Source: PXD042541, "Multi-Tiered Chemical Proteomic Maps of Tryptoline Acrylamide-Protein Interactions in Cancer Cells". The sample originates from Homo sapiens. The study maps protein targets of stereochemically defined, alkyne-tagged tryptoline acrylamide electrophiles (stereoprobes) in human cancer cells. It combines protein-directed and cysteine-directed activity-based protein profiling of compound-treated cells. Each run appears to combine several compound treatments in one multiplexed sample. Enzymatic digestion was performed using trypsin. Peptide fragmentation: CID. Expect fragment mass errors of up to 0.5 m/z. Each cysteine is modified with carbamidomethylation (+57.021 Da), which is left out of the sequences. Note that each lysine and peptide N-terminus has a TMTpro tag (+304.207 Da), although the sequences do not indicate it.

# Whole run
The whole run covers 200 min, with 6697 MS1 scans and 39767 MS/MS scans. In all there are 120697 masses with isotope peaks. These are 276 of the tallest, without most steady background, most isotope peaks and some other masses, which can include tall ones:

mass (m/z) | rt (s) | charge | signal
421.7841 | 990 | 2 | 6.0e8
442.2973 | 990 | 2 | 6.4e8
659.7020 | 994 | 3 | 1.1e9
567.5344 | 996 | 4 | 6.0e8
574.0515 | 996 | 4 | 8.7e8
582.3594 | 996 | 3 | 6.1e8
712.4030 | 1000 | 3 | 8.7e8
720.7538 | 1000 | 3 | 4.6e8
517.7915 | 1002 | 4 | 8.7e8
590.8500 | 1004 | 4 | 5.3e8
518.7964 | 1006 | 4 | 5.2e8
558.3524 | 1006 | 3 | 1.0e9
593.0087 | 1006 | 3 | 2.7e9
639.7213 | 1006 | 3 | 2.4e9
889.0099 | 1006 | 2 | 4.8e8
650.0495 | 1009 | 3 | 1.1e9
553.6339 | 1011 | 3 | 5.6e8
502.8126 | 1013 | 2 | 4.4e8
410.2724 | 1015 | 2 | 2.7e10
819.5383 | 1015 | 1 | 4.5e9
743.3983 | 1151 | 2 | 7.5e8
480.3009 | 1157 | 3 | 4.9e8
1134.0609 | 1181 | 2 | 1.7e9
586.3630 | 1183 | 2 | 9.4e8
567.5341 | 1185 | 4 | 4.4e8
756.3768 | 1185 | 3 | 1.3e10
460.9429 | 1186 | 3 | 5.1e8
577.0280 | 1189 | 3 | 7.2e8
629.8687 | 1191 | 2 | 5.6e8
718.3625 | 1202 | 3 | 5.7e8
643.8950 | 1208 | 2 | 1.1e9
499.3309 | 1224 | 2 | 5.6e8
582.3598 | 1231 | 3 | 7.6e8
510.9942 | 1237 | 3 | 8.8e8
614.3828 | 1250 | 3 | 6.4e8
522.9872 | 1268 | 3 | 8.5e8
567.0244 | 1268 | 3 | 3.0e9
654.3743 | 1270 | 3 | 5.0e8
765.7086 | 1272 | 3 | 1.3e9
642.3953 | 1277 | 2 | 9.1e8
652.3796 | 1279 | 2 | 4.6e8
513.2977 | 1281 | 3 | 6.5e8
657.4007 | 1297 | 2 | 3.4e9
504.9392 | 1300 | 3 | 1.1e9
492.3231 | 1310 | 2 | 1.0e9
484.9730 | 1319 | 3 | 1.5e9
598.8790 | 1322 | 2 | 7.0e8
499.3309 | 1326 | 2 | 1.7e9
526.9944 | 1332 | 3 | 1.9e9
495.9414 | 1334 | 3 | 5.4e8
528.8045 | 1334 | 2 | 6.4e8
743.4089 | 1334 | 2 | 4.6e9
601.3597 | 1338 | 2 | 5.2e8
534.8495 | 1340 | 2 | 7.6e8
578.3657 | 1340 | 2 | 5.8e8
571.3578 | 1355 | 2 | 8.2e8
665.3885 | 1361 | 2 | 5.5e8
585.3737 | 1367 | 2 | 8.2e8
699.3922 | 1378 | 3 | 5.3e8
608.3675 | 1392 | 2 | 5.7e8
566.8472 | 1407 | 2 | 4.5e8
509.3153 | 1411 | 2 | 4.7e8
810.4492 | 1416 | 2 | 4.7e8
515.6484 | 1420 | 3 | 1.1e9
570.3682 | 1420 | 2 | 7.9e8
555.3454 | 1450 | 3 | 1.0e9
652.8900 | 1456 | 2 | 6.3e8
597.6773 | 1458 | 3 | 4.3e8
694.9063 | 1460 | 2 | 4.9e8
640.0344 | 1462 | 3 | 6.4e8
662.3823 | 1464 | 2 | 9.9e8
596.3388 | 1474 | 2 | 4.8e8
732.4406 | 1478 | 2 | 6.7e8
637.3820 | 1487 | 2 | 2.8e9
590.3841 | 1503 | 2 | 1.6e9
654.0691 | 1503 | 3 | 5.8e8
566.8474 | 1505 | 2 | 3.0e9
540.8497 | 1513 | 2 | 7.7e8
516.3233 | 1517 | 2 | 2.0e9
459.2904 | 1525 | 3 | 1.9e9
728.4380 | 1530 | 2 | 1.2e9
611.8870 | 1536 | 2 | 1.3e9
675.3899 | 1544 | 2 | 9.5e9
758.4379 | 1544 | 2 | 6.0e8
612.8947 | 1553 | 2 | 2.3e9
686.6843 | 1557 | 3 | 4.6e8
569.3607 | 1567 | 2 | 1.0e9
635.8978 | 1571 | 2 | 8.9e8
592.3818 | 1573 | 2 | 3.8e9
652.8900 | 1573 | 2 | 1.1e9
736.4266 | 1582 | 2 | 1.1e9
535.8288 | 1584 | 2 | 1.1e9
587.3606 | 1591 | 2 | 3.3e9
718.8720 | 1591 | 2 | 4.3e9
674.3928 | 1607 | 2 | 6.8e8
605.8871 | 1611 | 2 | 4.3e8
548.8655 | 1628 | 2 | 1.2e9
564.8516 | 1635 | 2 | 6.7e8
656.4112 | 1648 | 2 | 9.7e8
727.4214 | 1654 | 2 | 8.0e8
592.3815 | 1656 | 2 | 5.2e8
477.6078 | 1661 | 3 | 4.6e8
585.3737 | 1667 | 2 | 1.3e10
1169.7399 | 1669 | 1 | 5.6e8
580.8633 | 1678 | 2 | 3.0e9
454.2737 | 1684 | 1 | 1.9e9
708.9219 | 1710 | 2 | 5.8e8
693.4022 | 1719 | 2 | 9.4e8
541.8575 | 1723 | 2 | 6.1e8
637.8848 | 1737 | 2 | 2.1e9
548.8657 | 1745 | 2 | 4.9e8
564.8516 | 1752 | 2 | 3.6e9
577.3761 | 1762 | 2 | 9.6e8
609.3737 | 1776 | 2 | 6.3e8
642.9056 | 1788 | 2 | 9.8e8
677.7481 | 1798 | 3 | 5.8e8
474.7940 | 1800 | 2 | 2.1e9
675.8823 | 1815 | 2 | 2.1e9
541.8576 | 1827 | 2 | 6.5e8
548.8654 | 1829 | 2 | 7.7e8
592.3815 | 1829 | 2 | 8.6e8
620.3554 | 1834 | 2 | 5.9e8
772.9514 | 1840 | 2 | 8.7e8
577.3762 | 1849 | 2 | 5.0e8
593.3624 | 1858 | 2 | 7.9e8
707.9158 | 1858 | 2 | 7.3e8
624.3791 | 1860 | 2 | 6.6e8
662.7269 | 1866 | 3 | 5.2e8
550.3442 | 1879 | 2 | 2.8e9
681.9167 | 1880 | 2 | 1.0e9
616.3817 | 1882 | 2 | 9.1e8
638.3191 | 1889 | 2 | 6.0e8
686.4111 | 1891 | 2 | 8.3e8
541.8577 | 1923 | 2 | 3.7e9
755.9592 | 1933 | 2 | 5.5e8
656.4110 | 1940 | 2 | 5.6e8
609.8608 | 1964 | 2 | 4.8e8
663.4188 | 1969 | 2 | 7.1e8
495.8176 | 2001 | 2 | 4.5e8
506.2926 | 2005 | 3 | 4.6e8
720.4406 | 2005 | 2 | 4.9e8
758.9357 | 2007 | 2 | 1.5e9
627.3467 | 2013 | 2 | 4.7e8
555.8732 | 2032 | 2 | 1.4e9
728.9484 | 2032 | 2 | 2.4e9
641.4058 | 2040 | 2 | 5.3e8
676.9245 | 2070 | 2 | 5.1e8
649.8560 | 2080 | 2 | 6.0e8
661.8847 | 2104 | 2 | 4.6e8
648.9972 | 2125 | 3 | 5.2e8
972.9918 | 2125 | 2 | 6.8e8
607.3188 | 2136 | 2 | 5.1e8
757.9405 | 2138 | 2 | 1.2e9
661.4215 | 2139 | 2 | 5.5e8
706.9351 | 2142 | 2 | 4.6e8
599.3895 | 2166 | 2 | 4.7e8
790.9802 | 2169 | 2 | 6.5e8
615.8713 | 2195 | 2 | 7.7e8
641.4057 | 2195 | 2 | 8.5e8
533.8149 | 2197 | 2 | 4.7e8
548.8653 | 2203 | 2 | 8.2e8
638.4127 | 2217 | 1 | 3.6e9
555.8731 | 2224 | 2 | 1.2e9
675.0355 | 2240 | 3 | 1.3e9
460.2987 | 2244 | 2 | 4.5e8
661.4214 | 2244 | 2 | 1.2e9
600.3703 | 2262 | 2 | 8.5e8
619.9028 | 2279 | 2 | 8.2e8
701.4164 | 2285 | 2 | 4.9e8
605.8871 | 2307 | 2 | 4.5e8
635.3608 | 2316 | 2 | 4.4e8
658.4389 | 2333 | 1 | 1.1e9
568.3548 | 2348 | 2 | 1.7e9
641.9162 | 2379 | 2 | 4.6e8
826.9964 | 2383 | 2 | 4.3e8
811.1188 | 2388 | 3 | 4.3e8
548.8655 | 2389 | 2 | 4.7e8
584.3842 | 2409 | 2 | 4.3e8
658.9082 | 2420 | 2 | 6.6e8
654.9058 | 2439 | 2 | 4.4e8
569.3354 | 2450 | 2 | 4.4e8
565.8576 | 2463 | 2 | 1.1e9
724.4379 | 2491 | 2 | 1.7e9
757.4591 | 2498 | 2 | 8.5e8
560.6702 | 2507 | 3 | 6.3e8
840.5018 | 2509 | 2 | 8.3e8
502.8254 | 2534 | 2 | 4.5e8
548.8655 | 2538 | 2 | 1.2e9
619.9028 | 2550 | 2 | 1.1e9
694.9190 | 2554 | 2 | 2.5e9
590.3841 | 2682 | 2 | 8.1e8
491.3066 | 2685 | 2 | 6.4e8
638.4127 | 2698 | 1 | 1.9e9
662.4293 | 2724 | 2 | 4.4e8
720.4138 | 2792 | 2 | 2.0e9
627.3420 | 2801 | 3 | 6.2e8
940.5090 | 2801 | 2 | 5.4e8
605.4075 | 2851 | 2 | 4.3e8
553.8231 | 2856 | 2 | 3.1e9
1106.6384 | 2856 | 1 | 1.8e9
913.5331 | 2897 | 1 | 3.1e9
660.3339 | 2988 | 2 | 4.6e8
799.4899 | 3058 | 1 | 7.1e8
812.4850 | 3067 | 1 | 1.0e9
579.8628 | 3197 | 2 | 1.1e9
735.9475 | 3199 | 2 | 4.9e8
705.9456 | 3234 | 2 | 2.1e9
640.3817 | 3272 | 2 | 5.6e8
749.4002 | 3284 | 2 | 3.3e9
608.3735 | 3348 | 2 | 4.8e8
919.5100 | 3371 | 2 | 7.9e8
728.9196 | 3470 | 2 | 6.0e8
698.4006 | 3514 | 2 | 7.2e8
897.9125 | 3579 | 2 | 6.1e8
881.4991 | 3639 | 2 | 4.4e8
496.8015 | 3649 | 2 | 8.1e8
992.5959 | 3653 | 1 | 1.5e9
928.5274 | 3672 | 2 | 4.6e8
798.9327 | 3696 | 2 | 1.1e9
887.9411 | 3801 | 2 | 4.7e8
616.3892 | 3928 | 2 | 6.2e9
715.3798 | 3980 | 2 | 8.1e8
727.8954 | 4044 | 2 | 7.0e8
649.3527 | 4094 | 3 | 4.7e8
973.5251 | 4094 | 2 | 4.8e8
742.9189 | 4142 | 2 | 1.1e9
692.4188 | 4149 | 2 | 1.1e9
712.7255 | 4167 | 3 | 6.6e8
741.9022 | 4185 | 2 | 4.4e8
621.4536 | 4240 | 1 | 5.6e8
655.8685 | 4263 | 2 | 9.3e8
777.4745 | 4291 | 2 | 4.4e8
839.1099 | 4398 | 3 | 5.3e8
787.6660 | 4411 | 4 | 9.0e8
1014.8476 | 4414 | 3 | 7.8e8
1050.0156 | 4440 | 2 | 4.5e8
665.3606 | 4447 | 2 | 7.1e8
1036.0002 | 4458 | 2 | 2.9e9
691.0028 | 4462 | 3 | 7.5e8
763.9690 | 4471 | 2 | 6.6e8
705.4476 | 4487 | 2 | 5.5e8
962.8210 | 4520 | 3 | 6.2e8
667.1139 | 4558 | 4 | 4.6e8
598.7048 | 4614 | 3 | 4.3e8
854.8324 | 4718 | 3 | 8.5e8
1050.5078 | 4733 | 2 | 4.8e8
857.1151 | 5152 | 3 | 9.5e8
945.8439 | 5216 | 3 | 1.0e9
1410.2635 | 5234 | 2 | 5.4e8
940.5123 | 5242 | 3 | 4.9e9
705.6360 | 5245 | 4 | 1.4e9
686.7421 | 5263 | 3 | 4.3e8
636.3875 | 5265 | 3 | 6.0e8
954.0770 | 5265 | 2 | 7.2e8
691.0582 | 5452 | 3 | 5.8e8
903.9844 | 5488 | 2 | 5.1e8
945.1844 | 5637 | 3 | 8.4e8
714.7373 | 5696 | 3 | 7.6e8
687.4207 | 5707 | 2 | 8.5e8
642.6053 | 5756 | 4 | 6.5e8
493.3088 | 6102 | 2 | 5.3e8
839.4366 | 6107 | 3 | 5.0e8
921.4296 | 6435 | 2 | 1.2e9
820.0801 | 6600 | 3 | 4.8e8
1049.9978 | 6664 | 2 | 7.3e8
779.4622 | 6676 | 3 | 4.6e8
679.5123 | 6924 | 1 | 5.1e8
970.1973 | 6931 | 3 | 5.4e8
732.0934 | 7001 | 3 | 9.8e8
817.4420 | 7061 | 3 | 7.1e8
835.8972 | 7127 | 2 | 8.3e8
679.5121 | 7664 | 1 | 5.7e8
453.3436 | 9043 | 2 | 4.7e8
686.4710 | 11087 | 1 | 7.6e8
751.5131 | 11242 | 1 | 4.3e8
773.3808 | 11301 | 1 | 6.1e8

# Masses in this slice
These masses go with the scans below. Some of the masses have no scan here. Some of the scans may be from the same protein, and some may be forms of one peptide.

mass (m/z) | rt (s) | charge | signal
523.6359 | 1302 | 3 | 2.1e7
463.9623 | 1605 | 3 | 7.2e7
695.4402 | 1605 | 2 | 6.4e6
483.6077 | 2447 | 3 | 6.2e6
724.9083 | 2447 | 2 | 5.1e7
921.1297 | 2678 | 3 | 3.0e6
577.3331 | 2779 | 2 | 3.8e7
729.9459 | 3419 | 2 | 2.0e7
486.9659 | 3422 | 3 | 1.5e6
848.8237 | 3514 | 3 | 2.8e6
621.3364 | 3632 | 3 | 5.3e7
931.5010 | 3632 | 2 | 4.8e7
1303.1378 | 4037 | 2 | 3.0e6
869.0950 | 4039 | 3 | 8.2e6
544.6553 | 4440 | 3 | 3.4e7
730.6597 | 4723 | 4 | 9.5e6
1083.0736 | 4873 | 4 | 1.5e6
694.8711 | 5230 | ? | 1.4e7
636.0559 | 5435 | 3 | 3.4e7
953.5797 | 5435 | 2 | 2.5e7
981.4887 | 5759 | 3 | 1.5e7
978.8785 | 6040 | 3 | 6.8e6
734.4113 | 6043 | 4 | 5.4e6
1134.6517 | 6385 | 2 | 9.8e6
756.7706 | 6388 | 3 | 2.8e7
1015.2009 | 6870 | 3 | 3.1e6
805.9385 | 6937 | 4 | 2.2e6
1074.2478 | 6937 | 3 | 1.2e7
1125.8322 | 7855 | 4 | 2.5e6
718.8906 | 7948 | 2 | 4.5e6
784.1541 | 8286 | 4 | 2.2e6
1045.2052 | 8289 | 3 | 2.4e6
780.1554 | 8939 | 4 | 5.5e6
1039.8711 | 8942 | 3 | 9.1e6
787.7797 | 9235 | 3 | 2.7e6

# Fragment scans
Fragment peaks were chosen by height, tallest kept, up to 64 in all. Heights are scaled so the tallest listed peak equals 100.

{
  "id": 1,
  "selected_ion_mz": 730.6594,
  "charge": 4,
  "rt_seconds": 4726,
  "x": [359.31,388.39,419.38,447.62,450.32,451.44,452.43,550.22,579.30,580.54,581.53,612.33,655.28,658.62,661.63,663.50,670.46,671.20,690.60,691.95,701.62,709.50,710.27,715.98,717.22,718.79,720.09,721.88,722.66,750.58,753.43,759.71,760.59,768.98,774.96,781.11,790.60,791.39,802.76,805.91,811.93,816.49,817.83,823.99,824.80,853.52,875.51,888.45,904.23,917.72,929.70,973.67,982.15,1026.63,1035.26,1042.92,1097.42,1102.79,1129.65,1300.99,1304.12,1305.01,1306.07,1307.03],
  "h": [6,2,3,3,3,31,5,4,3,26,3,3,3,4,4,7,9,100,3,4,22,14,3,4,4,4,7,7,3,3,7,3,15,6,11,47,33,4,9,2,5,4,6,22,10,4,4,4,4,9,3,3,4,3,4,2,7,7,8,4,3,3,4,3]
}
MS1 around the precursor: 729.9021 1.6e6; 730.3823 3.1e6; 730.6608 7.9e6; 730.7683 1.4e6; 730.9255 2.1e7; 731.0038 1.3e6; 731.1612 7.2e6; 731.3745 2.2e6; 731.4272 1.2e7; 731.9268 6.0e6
Proposed peptides:
  LSSASTGKPPLSVEDDFEK | 99%
Peak identities:
671.20: b8++
790.60: y11++
451.44: y1
580.54: y2
709.50: y3-H2O
917.72: b13++
663.50: b4
1097.42: b16++
452.43: y1 isotope
1035.26: y13++
982.15: b14++
581.53: y2 isotope
750.58: b5

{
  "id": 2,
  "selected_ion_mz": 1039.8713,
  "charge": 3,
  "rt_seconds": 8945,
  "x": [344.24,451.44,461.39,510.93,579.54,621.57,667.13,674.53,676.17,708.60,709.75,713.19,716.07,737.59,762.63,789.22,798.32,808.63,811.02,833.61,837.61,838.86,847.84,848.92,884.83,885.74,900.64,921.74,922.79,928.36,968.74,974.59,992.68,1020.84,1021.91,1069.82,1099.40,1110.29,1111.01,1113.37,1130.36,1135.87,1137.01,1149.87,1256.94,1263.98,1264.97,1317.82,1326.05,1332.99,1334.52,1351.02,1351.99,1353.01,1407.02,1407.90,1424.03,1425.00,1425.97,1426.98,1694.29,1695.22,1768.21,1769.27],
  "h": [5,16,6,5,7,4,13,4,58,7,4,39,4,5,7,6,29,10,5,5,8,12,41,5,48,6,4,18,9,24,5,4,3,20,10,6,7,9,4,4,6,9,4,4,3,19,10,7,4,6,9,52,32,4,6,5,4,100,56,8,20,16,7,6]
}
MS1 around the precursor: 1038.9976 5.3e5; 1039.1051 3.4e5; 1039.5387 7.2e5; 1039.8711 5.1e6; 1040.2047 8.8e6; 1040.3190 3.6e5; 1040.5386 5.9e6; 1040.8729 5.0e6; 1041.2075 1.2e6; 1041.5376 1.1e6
Proposed peptides:
  GVFEAIVDQSPFVPEETMEEQK | 99%
Peak identities:
1425.00: y9
676.17: b10++
1425.97: y9 isotope
1351.02: b10
884.83: y12++
847.84: b13++
713.19: y9++
1351.99: b10 isotope
798.32: b12++
928.36: y13++
1020.84: b7
1694.29: b13
1263.98: b9
921.74: b6
1695.22: b13 isotope
451.44: y1
838.86: b13-H2O++
808.63: b5
1264.97: b9 isotope
1021.91: b7 isotope
1334.52: b21++
922.79: b6 isotope
1135.87: b8
837.61: y4
708.60: y3
579.54: y2
1099.40: y16++
762.63: y10++
1768.21: y12
1332.99: b10-H2O
461.39: b2
1069.82: y6
1769.27: y12 isotope
789.22: b12-H2O++
1407.02: y9-H2O
968.74: y5
737.59: b4
709.75: y3 isotope
1137.01: b8 isotope

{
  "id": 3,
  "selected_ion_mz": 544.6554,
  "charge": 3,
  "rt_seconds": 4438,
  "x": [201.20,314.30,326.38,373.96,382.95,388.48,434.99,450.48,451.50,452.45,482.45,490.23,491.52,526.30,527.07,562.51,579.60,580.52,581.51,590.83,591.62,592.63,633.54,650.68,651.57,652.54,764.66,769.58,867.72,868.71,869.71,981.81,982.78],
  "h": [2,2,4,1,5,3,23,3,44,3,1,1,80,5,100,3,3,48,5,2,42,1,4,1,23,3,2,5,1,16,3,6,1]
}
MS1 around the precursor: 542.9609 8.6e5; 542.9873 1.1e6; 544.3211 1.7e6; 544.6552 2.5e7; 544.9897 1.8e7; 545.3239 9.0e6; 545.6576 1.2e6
Proposed peptides:
  TFSEVLAEK | 99%
Peak identities:
527.07: b7++
491.52: b6++
580.52: y2
451.50: y1
591.62: b8++
434.99: b5++
651.57: y3
868.71: b5
981.81: b6
382.95: y4++
769.58: b4
581.51: y2 isotope
633.54: y3-H2O
326.38: y3++
562.51: y2-H2O
452.45: y1 isotope
652.54: y3 isotope
869.71: b5 isotope
764.66: y4
982.78: b6 isotope

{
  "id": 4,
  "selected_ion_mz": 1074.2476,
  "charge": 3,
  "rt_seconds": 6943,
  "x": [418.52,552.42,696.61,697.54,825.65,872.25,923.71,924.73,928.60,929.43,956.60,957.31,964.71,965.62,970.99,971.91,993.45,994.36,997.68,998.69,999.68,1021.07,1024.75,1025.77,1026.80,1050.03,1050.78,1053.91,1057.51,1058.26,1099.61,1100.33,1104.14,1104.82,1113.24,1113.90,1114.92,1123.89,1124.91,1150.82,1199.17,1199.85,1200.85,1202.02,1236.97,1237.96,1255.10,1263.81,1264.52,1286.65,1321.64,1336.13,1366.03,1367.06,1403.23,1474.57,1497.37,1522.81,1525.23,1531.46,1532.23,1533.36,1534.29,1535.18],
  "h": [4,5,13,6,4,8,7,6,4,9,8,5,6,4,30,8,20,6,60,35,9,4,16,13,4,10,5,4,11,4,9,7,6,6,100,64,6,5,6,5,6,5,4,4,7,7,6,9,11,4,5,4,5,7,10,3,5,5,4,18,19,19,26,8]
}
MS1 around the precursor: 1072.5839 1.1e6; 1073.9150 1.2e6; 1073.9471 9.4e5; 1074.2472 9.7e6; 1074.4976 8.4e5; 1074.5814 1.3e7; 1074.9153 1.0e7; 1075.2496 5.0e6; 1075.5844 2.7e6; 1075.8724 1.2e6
Proposed peptides:
  LYDEGDPSEKLELVTGTNVYITR | 99%
Peak identities:
997.68: b6
998.69: b6 isotope
993.45: b12++
1024.75: y9
696.61: b3
1025.77: y9 isotope
1050.03: b13++
872.25: b10++
923.71: y8
1236.97: y11
697.54: b3 isotope
1123.89: y10
1366.03: y12
552.42: y4
825.65: b4
418.52: b1
928.60: b11++

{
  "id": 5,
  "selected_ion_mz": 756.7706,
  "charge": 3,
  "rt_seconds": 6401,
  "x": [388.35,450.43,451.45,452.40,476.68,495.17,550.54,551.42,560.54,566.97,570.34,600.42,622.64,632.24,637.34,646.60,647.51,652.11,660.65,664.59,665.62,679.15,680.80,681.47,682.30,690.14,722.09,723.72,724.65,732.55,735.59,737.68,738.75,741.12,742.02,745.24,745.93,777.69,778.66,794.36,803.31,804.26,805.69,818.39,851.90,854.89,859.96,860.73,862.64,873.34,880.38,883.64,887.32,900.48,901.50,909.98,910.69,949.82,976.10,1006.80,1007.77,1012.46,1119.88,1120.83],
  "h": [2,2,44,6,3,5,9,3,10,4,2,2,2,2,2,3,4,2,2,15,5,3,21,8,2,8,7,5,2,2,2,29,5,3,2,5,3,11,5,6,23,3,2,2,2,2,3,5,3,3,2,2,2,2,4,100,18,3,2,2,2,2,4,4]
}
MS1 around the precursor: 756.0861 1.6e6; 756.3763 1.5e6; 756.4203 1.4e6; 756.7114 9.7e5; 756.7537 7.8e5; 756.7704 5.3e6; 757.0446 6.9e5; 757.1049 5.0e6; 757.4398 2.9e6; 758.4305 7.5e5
Proposed peptides:
  VEVETSGIGDSLLNVK | 99%
Peak identities:
909.98: b15++
451.45: y1
737.68: b12-H2O++
803.31: b13++
664.59: y3
777.69: y4
560.54: b8++
550.54: y2
690.14: b11++
452.40: y1 isotope
665.62: y3 isotope
778.66: y4 isotope
1119.88: b8
647.51: y3-NH3
1120.83: b8 isotope
862.64: b5
1006.80: b7

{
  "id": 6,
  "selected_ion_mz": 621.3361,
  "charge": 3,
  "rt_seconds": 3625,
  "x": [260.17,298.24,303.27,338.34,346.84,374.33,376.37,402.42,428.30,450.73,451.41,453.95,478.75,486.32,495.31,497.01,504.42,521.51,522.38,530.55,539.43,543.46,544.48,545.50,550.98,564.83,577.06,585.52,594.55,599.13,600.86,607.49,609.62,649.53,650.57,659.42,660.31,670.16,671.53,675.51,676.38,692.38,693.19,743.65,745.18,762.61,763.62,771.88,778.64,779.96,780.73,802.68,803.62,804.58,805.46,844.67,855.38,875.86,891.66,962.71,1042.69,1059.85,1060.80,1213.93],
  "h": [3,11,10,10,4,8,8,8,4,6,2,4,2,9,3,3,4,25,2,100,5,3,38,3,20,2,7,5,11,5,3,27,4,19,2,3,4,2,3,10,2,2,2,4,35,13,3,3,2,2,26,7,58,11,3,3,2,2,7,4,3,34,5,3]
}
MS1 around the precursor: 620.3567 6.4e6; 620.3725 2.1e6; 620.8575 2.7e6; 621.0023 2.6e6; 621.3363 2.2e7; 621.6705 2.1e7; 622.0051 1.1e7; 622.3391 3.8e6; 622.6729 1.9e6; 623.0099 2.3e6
Proposed peptides:
  APAMQPAEIQFAQR | 99%
Peak identities:
530.55: y9++
803.62: b5
544.48: b3
745.18: b11++
1059.85: y9
607.49: b9++
780.73: b12++
521.51: y4
550.98: b8++
649.53: y5
762.61: y6
594.55: y10++
804.58: b5 isotope
675.51: b4
338.34: b4++
303.27: y2
486.32: b7++
376.37: b1
374.33: y3
891.66: y7
1060.80: y9 isotope
504.42: y4-NH3
962.71: y8
1042.69: y9-NH3
763.62: y6 isotope
545.50: b3 isotope
671.53: b10++
1213.93: b9
844.67: b13++
676.38: b4 isotope
650.57: y5 isotope
522.38: y4 isotope

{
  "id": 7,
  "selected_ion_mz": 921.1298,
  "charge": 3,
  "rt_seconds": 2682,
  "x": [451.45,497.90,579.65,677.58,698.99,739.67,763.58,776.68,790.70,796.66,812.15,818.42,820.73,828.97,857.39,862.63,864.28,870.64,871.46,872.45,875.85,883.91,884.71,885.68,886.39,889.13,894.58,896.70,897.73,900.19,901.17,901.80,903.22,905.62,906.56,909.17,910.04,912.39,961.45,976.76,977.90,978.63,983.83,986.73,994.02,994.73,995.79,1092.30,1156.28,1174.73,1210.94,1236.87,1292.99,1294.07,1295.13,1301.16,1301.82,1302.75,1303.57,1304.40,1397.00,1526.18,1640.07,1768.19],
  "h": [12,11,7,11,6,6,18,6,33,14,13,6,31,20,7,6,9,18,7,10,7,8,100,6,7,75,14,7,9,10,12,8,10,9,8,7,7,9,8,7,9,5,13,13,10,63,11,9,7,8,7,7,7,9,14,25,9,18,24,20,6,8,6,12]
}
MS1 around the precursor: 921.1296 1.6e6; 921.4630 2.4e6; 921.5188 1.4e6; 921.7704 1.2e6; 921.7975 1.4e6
Proposed peptides:
  RSEIPCYWENQPTGCQK | 99%
Peak identities:
884.71: b11++
994.73: y6
790.70: b4
820.73: b10++
763.58: b9++
870.64: b5-NH3
796.66: y4
986.73: y13++
983.83: b13++
451.45: y1
497.90: y6++
677.58: b3
995.79: y6 isotope
1092.30: b15++
897.73: y5
871.46: b5-NH3 isotope
1210.94: b7
579.65: y2
1236.87: y8
976.76: y6-H2O
1156.28: b16++
1640.07: b10
776.68: y10++
1397.00: b8
698.99: b8++
739.67: y3

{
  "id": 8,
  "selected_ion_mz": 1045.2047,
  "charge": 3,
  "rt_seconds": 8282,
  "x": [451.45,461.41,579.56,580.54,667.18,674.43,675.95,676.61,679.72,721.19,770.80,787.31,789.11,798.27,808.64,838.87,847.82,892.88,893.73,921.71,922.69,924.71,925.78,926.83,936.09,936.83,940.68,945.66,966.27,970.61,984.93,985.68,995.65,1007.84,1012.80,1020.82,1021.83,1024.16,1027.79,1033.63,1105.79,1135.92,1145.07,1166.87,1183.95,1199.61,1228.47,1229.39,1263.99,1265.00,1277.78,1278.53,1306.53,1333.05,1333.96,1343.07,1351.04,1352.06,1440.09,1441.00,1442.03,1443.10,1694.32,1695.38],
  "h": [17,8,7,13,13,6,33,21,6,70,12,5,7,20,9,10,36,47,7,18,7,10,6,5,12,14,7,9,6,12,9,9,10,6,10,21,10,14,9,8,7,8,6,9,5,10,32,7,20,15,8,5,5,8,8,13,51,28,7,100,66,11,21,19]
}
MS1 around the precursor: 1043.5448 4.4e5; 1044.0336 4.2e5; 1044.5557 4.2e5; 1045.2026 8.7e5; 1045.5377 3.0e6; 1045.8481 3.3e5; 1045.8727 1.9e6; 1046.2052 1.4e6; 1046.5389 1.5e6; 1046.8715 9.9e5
Relative to scan 2, this peptide measures about 16.00 Da heavier. Shared peaks include scan 2's b7, b8, b10, b12++, b13, b13++, y1 and y2. Shifted by that mass, divided by the ion's charge: that scan's y5 to 984.93, y9 to 1441.00, y9++ to 721.19, y10++ to 770.80, y12++ to 892.88.
Proposed peptides:
  GVFEAIVDQSPFVPEETM[+15.9949]EEQK | 99%
Peak identities:
1441.00: y9
721.19: y9++
1442.03: y9 isotope
1351.04: b10
892.88: y12++
847.82: b13++
1352.06: b10 isotope
1694.32: b13
1020.82: b7
798.27: b12++
1263.99: b9 or y19++
1695.38: b13 isotope
921.71: b6
451.45: y1
580.54: a3
936.09: y13++
770.80: y10++
838.87: b13-H2O++
1021.83: b7 isotope
984.93: y5
808.64: b5
1135.92: b8
1333.05: b10-H2O
789.11: b12-H2O++
922.69: b6 isotope
579.56: y2

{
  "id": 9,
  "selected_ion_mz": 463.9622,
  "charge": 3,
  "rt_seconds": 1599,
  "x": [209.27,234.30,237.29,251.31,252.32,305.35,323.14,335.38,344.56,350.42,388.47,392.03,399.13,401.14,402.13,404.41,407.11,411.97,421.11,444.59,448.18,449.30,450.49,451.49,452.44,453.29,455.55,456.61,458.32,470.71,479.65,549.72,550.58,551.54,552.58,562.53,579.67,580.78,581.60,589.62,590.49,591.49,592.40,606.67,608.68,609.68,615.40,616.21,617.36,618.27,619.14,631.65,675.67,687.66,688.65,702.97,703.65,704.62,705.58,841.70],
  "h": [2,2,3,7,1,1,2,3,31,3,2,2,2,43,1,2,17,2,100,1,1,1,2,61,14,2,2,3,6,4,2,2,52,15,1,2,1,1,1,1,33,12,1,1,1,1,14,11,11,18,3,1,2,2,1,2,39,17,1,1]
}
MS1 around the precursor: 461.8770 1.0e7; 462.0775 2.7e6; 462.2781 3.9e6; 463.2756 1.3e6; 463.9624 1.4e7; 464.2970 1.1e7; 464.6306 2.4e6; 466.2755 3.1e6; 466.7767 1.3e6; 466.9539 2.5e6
Proposed peptides:
  VGEIHVK | 98%
Peak identities:
421.11: b5++
451.49: y1
550.58: y2
401.14: y4++
703.65: b4
590.49: b3
344.56: y3++
704.62: b4 isotope
551.54: y2 isotope
452.44: y1 isotope
591.49: b3 isotope
458.32: precursor-H2O+++
470.71: b6++
456.61: y5-H2O++
687.66: y3
404.41: b1
411.97: b5-H2O++
688.65: y3 isotope

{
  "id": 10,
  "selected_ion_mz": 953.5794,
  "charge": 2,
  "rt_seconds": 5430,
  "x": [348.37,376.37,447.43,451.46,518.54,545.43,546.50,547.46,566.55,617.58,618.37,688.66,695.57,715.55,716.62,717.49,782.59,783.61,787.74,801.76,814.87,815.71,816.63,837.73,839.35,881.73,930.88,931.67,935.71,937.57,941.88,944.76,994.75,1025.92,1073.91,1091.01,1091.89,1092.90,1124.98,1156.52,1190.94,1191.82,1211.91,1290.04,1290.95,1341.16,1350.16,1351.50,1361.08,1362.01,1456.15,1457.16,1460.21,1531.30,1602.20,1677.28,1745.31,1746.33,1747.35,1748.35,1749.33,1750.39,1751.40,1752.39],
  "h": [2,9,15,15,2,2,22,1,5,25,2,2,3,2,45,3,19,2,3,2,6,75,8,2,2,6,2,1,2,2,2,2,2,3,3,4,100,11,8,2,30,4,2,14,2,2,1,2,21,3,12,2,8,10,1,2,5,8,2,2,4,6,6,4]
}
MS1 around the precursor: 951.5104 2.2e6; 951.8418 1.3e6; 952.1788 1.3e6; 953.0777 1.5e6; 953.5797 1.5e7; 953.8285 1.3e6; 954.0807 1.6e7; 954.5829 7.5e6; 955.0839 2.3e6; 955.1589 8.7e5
Proposed peptides:
  AAVAVVPLVSEDK | 99%
Peak identities:
1091.89: y7
815.71: b6
716.62: b5
1190.94: y8
617.58: b4
546.50: b3
1361.08: y10
782.59: y4
447.43: b2
451.46: y1
1290.04: y9
1456.15: b12
1092.90: y7 isotope
1531.30: y12
376.37: b1
816.63: b6 isotope
1460.21: y11
1124.98: b9
881.73: y5
566.55: y2
1191.82: y8 isotope
695.57: y3
717.49: b5 isotope
1362.01: y10 isotope
1025.92: b8
1073.91: y7-H2O
787.74: a6
944.76: precursor-H2O++
994.75: y6
518.54: a3
1457.16: b12 isotope
783.61: y4 isotope
1290.95: y9 isotope
547.46: b3 isotope

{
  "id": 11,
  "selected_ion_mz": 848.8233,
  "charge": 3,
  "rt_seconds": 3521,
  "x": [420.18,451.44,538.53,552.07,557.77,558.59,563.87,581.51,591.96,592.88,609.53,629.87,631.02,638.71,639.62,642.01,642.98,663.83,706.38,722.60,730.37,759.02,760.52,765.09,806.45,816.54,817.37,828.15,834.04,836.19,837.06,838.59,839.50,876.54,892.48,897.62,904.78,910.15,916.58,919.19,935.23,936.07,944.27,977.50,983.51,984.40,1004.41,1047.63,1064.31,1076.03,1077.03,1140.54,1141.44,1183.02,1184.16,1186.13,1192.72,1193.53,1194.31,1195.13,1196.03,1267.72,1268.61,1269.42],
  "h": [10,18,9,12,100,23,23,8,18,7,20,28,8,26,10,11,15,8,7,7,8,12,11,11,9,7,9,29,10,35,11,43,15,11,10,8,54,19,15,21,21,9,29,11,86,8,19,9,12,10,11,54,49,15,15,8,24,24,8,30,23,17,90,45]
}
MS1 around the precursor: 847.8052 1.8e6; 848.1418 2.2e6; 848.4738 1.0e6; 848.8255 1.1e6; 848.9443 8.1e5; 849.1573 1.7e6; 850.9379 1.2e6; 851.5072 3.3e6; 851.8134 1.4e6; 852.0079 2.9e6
Proposed peptides:
  LICNETVEVPKDSK | 30%
Peak identities:
1004.41: b12++
451.44: y1
591.96: y5++
916.58: b5-H2O
1064.31: y13++
538.53: y2
1047.63: b13++
806.45: y9++
730.37: b10++
706.38: y7++

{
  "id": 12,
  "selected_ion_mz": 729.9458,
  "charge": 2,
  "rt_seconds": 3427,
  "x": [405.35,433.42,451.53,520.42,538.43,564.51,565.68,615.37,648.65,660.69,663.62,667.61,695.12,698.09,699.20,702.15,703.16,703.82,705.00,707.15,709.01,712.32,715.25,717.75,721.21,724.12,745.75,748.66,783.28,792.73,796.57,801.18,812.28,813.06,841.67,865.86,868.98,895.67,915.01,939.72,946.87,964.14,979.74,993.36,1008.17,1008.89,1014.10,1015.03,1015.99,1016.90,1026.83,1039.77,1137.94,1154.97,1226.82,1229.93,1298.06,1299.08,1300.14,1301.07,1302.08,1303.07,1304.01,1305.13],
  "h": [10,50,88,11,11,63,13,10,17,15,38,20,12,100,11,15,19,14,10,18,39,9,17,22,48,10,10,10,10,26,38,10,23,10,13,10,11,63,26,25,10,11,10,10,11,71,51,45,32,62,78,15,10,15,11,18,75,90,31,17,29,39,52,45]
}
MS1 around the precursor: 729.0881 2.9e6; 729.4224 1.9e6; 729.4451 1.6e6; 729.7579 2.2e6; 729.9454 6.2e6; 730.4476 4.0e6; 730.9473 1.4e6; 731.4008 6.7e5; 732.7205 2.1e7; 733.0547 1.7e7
Proposed peptides:
  QSFEVLK | 99%
Peak identities:
451.53: y1
1026.83: y6
564.51: y2
895.67: b5
433.42: b1
721.21: precursor-H2O++
796.57: b4
663.62: y3
792.73: y4
939.72: y5
667.61: b3
565.68: y2 isotope
520.42: b2
405.35: a1

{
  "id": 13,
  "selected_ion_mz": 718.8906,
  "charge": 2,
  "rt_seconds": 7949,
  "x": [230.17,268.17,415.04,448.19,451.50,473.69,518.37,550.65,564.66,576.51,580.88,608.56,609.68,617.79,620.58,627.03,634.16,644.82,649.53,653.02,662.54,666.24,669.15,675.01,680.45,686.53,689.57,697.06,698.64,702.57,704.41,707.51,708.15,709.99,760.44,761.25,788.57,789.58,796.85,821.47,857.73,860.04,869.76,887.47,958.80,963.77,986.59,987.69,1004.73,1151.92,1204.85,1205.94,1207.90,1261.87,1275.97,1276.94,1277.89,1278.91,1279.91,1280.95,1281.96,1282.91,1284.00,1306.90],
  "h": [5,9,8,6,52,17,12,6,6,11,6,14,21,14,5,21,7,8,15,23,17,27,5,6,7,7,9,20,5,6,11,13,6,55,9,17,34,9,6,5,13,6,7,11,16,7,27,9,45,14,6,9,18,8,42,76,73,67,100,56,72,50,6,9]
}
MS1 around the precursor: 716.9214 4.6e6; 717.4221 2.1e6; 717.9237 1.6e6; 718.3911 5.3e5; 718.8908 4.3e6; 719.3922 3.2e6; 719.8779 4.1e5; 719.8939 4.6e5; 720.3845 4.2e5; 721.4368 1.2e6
Proposed peptides: unidentified

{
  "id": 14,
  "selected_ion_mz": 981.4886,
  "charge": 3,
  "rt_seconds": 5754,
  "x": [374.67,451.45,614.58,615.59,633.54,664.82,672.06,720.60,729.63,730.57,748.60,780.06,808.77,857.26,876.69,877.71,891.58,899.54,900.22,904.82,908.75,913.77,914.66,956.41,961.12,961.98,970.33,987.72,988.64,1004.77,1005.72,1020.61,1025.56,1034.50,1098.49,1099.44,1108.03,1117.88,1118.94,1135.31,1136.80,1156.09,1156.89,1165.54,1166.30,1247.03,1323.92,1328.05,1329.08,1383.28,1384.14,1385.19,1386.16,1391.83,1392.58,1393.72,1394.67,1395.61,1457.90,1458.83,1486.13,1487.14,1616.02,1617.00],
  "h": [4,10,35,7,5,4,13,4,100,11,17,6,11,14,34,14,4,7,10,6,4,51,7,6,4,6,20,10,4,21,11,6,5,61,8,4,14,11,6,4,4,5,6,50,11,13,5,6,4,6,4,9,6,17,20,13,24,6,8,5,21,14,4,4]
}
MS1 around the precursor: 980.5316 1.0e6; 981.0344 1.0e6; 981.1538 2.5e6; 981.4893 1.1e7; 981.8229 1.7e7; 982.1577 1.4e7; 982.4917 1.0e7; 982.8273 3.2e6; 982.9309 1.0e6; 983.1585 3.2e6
Proposed peptides:
  GRDDCGTFEDTGPLLQFDYK | 99%
Peak identities:
729.63: y3
913.77: b14++
614.58: y2
876.69: y4
1004.77: y5
1486.13: y10
970.33: b15++
748.60: b4
857.26: b13++
1487.14: y10 isotope
877.71: y4 isotope
1108.03: b17++
672.06: b9++
1247.03: b19++
1117.88: y6
808.77: b12++
1005.72: y5 isotope
987.72: y5-NH3
451.45: y1
1098.49: y16++
1457.90: b10
780.06: b11++
1328.05: y8
1118.94: y6 isotope
633.54: b3
1458.83: b10 isotope
664.82: y8++
1616.02: b12
908.75: b5
1329.08: y8 isotope
988.64: y5-NH3 isotope
961.12: b15-H2O++
1617.00: b12 isotope
891.58: b5-NH3

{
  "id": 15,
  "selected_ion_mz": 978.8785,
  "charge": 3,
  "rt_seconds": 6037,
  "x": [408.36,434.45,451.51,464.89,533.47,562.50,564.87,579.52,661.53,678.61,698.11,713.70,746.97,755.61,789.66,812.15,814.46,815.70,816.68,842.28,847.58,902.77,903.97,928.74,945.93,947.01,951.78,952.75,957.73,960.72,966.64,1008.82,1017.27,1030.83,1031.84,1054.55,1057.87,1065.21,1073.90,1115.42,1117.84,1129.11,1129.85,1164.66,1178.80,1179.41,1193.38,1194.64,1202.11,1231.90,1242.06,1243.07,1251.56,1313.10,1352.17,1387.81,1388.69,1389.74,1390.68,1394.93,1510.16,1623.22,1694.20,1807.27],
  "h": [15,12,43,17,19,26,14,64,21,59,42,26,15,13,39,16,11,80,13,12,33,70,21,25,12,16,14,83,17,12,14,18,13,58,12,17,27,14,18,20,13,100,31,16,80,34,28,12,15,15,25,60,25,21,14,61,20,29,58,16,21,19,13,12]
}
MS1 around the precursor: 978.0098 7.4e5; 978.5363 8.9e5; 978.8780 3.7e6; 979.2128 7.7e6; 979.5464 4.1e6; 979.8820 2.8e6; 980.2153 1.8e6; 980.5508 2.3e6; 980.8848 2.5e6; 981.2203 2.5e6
Proposed peptides:
  EVQQIQSNYDIAIAELHVQK | 99%
Peak identities:
1178.80: b18++
815.70: y4
902.77: b5
579.52: y2
1243.07: b19++
678.61: y3
1030.83: b6
451.51: y1
698.11: b9++
789.66: b4
847.58: b12++
1057.87: y6
713.70: y10++
562.50: y2-NH3
1251.56: y19++
1242.06: y8
928.74: y5
1313.10: y9
903.97: b5 isotope
661.53: b3
533.47: b2
1073.90: y16++
812.15: b11++
1394.93: b9
408.36: y4++
1202.11: y18++
1231.90: b8
755.61: b10++
1017.27: y15++
816.68: y4 isotope
1117.84: b7
1694.20: b12
1031.84: b6 isotope
1807.27: b13
434.45: b1

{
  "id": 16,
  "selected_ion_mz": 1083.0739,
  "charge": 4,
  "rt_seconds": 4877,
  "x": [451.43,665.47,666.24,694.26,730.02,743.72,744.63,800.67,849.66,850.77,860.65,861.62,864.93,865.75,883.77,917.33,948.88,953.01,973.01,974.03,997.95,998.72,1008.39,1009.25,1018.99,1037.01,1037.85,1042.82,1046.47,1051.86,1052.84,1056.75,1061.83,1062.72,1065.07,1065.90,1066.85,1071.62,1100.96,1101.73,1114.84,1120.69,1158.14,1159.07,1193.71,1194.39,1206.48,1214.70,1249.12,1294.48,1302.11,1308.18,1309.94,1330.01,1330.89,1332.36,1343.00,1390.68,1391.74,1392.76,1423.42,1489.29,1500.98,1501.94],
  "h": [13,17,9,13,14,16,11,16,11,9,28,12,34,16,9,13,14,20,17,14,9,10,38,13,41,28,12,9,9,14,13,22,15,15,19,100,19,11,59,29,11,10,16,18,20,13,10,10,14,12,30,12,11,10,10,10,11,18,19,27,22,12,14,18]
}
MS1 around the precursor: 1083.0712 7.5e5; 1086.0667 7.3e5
Proposed peptides:
  VMSNLVEHN[+0.9840]GVLESEAGQPQALGSSGTCSSLKK via the M+1 peak | 65%
Peak identities:
1100.96: b18++
1008.39: b16++
864.93: b13++
860.65: y11++
1037.01: b17++
665.47: b9++
743.72: b11++
451.43: y1
849.66: b5
1330.89: y6
1214.70: b8
883.77: y2

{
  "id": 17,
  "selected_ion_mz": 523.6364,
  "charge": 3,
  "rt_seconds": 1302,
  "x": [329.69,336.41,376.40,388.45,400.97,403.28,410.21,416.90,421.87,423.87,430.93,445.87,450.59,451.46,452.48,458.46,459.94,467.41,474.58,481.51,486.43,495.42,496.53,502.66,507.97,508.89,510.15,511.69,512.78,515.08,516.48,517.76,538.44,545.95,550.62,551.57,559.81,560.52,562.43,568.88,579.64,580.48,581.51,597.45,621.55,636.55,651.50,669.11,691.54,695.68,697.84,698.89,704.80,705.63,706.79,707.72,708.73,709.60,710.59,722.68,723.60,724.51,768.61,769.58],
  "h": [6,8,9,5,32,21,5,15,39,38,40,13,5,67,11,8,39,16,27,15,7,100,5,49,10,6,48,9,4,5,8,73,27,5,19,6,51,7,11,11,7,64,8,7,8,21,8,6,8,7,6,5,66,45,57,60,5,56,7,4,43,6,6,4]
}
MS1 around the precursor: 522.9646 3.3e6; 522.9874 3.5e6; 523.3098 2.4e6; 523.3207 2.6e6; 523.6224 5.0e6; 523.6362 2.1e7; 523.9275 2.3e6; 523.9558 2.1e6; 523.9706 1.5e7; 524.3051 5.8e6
Proposed peptides:
  AFISHEEK | 99%
Peak identities:
495.42: a2 or b6++
517.76: precursor-H2O+++
451.46: y1
580.48: y2
709.60: y3
559.81: b7++
723.60: b4
430.93: b5++
423.87: y4++
636.55: b3
467.41: y5++
562.43: y2-H2O
452.48: y1 isotope
376.40: b1
691.54: y3-H2O
581.51: y2 isotope
710.59: y3 isotope
597.45: y7++
724.51: b4 isotope

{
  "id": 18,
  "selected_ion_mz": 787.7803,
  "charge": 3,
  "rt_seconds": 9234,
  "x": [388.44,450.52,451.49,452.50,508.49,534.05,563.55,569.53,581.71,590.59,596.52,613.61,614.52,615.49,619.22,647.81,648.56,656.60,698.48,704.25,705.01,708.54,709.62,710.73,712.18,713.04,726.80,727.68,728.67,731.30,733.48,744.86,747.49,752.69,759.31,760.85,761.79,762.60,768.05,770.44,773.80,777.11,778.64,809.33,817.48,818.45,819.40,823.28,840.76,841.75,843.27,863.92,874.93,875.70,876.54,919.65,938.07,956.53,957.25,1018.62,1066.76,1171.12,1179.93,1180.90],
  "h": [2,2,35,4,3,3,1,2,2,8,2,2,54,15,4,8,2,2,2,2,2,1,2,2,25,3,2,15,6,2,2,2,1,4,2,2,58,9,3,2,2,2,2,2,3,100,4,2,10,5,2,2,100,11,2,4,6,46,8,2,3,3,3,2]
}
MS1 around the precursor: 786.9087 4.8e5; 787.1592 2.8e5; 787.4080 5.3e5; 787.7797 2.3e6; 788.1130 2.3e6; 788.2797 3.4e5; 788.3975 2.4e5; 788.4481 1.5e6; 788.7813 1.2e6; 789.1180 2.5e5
Proposed peptides:
  EDLQEFLGGEVLLYK | 99%
Peak identities:
874.93: b13++
761.79: b11++
614.52: y2
451.49: y1
712.18: b10++
615.49: y2 isotope
727.68: y3
840.76: y4
590.59: b7++
647.81: b9++
728.67: y3 isotope
841.75: y4 isotope
619.22: b8++
452.50: y1 isotope
919.65: b5
752.69: b11-H2O++
1179.93: b7
1066.76: b6
1180.90: b7 isotope

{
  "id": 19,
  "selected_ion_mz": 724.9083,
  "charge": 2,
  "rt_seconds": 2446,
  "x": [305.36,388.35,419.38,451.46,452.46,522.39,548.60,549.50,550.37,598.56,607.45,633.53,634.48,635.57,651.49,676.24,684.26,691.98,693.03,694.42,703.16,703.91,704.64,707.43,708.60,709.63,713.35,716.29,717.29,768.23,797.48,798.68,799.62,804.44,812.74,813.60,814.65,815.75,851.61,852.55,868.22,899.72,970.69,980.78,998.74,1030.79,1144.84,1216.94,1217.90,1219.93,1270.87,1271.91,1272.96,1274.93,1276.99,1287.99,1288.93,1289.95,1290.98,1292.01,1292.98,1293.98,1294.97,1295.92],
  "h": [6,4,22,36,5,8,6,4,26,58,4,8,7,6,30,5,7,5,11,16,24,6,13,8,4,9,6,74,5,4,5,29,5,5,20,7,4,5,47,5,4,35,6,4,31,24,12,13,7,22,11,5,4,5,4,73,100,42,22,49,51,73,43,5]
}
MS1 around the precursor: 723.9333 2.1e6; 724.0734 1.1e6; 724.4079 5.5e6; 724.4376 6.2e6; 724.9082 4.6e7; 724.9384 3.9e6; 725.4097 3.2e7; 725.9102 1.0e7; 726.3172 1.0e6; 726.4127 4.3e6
Proposed peptides:
  NMTAEFK | 95%
Peak identities:
716.29: precursor-H2O++
598.56: y2
851.61: b5
451.46: y1
899.72: y5
998.74: b6
651.49: b3
798.68: y4
550.37: b2
1030.79: y6
419.38: b1
704.64: b4-H2O
709.63: y3-H2O
633.53: b3-H2O
522.39: a2
970.69: a6
852.55: b5 isotope
452.46: y1 isotope
799.62: y4 isotope
980.78: b6-H2O

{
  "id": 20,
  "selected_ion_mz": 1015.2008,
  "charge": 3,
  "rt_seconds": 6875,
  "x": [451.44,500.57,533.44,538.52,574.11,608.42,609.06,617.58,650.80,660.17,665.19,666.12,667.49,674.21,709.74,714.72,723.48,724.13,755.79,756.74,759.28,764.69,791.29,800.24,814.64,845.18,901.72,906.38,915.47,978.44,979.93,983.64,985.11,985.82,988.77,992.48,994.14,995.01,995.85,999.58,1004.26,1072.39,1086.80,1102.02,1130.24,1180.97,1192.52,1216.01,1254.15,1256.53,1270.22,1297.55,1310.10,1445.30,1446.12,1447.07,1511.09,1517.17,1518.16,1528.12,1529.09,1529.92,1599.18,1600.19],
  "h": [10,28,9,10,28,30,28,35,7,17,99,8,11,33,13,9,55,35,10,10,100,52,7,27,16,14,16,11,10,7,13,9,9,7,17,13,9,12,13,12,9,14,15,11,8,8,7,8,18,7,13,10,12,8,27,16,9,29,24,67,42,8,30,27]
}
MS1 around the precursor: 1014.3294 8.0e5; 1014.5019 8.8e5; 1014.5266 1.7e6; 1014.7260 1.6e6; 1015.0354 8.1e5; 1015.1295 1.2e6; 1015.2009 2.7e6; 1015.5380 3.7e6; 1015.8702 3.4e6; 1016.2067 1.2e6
Proposed peptides:
  LDLSHEFSLVAPNTEANSFESK | 99%
Peak identities:
759.28: b11++
1528.12: y11
723.48: b10++
764.69: y11++
1529.09: y11 isotope
617.58: b8++
674.21: b9++
1599.18: y12
1517.17: b11
500.57: b6++
574.11: b7++
800.24: y12++
1446.12: b10
1600.19: y12 isotope
1518.16: b11 isotope
1447.07: b10 isotope
901.72: y5
814.64: y4
1086.80: y7
1072.39: b17++
979.93: b15++
667.49: y3
906.38: y14++ or b14-H2O++
915.47: b14++
538.52: y2
755.79: y11-H2O++
451.44: y1 or y5++
1297.55: b21++
533.44: b2
791.29: y12-H2O++
650.80: y3-NH3
1256.53: y20++

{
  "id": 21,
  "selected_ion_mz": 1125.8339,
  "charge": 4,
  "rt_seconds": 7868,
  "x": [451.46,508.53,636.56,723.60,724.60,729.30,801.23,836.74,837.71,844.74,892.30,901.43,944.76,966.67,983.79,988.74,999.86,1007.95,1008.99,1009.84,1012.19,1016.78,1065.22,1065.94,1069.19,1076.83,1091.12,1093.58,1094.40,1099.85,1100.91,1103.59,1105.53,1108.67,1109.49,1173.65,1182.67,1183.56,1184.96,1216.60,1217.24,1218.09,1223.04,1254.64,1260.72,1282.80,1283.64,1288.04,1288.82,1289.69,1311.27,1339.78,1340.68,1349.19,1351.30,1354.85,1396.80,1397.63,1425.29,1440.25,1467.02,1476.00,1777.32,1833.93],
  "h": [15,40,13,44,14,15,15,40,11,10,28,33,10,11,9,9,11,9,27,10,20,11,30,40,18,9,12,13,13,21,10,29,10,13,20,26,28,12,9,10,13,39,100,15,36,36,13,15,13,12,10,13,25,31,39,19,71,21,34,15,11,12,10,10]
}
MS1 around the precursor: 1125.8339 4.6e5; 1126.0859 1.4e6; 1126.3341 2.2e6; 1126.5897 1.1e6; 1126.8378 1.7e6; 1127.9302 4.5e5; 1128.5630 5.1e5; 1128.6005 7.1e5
Proposed peptides:
  KFQDLSEGSSISQLSFAEDISADEDDQILSQGK | 99%
Peak identities:
723.60: y4
508.53: y2
836.74: y5
1218.09: b17++
901.43: b11++
1065.22: b14++
1008.99: b13++
1099.85: a4 or b15-H2O++
729.30: b7++
801.23: b9++
451.46: y1
724.60: y4 isotope
1339.78: b19++
636.56: y3
1108.67: b15++
837.71: y5 isotope
944.76: b12++
844.74: b10++

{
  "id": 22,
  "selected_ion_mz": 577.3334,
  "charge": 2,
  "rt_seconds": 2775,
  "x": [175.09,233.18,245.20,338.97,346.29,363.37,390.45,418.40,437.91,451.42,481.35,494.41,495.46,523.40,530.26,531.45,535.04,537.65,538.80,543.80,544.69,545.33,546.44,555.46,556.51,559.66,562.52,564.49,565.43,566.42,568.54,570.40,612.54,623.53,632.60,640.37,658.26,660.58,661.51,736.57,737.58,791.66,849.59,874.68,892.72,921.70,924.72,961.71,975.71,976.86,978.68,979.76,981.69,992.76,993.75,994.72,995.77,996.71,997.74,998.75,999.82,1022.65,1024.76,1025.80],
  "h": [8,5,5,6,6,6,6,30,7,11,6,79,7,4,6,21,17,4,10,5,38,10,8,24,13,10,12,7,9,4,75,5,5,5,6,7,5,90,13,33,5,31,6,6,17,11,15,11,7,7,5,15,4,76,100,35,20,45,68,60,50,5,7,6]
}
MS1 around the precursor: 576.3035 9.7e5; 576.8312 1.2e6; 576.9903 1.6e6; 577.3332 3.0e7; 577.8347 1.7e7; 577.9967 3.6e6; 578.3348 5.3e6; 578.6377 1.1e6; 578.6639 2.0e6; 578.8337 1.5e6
Proposed peptides:
  LLEMTSR | 99%
Peak identities:
660.58: b3
494.41: y4
568.54: precursor-H2O++
736.57: y6
791.66: b4
418.40: b1
531.45: b2
892.72: b5
979.76: b6
661.51: b3 isotope
961.71: b6-H2O
495.46: y4 isotope
632.60: a3
874.68: b5-H2O
390.45: a1
346.29: y3-NH3
363.37: y3
623.53: y5
737.58: y6 isotope
245.20: y2-NH3

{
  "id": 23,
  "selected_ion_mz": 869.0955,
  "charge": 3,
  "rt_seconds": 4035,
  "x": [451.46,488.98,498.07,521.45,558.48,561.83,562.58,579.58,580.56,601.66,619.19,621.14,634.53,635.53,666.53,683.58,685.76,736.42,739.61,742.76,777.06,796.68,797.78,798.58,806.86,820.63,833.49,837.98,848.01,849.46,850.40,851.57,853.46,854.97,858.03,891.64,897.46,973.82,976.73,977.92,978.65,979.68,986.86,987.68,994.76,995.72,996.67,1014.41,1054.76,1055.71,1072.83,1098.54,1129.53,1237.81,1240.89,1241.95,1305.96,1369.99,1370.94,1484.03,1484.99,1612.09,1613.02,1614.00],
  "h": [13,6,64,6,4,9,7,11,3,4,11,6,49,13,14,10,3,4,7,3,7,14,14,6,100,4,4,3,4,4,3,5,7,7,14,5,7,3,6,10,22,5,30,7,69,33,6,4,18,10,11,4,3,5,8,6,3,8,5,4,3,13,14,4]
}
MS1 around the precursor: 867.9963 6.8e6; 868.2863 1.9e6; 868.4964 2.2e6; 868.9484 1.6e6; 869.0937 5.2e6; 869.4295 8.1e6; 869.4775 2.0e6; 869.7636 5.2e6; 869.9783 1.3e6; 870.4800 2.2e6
Compared with scan 7, this peptide measures about 156.10 Da lighter. Recurring here: that scan's y1, y2, y3, y4, y6, y6++ and y13++. Moved by the same mass, divided by the ion's charge: that scan's b3 to 521.45 (b2 here), b4 to 634.53 (b3 here), b7 to 1054.76 (b6 here), b8 to 1240.89 (b7 here), b9++ to 685.76 (b8++ here).
Proposed peptides:
  SEIPCYWENQPTGCQK | 99%
Peak identities:
806.86: b10++
994.76: y6
498.07: y6++
634.53: b3
995.72: y6 isotope
986.86: y13++
1054.76: b6
1613.02: b10 isotope
796.68: y4
858.03: y11++
1612.09: b10
451.46: y1
635.53: b3 isotope
579.58: y2
619.19: y8++
683.58: y9++
1055.71: b6 isotope
1240.89: b7
1369.99: b8
739.61: y3
976.73: y6-H2O
521.45: b2
1241.95: b7 isotope
1370.94: b8 isotope
891.64: b5
1014.41: b14++
1484.03: b9
580.56: y2 isotope
1484.99: b9 isotope
742.76: b9++
685.76: b8++

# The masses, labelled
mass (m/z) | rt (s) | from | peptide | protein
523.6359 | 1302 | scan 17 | AFISHEEK | KIF20B
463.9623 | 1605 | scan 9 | VGEIHVK | ZC3H11A (or a close relative)
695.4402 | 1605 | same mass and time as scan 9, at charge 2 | VGEIHVK | ZC3H11A (or a close relative)
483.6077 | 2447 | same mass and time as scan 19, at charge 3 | NMTAEFK | RRP1B
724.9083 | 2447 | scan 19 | NMTAEFK | RRP1B
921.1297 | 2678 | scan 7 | RSEIPCYWENQPTGCQK | ZC3H11A (or a close relative)
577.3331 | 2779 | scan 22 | LLEMTSR | RRP1B
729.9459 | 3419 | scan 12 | QSFEVLK | RRP1B
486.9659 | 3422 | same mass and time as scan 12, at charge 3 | QSFEVLK | RRP1B
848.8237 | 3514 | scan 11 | LICNETVEVPKDSK (only a guess) | KIF20B, if the peptide is right
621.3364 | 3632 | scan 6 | APAMQPAEIQFAQR | RRP1B
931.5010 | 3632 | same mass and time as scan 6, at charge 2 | APAMQPAEIQFAQR | RRP1B
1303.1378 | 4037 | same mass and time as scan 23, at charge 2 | SEIPCYWENQPTGCQK | ZC3H11A (or a close relative)
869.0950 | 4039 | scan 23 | SEIPCYWENQPTGCQK | ZC3H11A (or a close relative)
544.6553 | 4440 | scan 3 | TFSEVLAEK | ZC3H11A
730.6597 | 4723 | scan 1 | LSSASTGKPPLSVEDDFEK | ZC3H11A (or a close relative)
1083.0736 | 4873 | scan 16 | VMSNLVEHN[+0.9840]GVLESEAGQPQALGSSGTCSSLKK via the M+1 peak (uncertain) | RRP1B, if the peptide is right
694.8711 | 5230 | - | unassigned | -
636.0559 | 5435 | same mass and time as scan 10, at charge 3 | AAVAVVPLVSEDK | ZC3H11A
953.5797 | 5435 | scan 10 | AAVAVVPLVSEDK | ZC3H11A
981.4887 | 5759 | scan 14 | GRDDCGTFEDTGPLLQFDYK | RRP1B
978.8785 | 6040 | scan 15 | EVQQIQSNYDIAIAELHVQK | KIF20B
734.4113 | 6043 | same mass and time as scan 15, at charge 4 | EVQQIQSNYDIAIAELHVQK | KIF20B
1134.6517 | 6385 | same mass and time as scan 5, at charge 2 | VEVETSGIGDSLLNVK | ZC3H11A
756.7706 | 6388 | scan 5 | VEVETSGIGDSLLNVK | ZC3H11A
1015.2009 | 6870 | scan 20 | LDLSHEFSLVAPNTEANSFESK | KIF20B
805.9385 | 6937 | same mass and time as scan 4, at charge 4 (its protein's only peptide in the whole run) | LYDEGDPSEKLELVTGTNVYITR | NACC1 (rests on one peptide)
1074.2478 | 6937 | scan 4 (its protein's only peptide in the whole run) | LYDEGDPSEKLELVTGTNVYITR | NACC1 (rests on one peptide)
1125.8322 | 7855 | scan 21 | KFQDLSEGSSISQLSFAEDISADEDDQILSQGK | RRP1B
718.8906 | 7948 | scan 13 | unassigned | -
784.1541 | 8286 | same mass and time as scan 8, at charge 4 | GVFEAIVDQSPFVPEETM[+15.9949]EEQK | RRP1B
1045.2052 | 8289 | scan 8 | GVFEAIVDQSPFVPEETM[+15.9949]EEQK | RRP1B
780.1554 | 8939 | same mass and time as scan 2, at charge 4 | GVFEAIVDQSPFVPEETMEEQK | RRP1B
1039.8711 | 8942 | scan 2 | GVFEAIVDQSPFVPEETMEEQK | RRP1B
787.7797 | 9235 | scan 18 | EDLQEFLGGEVLLYK | MYO19

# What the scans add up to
- Scans 1, 3, 5, 7, 9, 10 and 23: 7 peptides of Zinc finger CCCH domain-containing protein 11A (ZC3H11A, O75152). These scans cover residues 61-77, 353-359, 405-413, 620-635, 700-712 and 757-775 of its 810 residues. 4 of the peptides could also come from a close relative.
- Scans 2, 6, 8, 12, 14, 19, 21 and 22: 7 peptides of Ribosomal RNA processing protein 1 homolog B (RRP1B, Q14684). These scans cover residues 2-15, 127-133, 215-236, 282-301, 307-313, 330-362 and 691-697 of its 758 residues. Scan 16 may belong here too.
- Scans 15, 17 and 20: 3 peptides of Kinesin-like protein KIF20B (KIF20B, Q96Q89). These scans cover residues 35-56, 566-573 and 932-951 of its 1820 residues. Scan 11 may belong here too.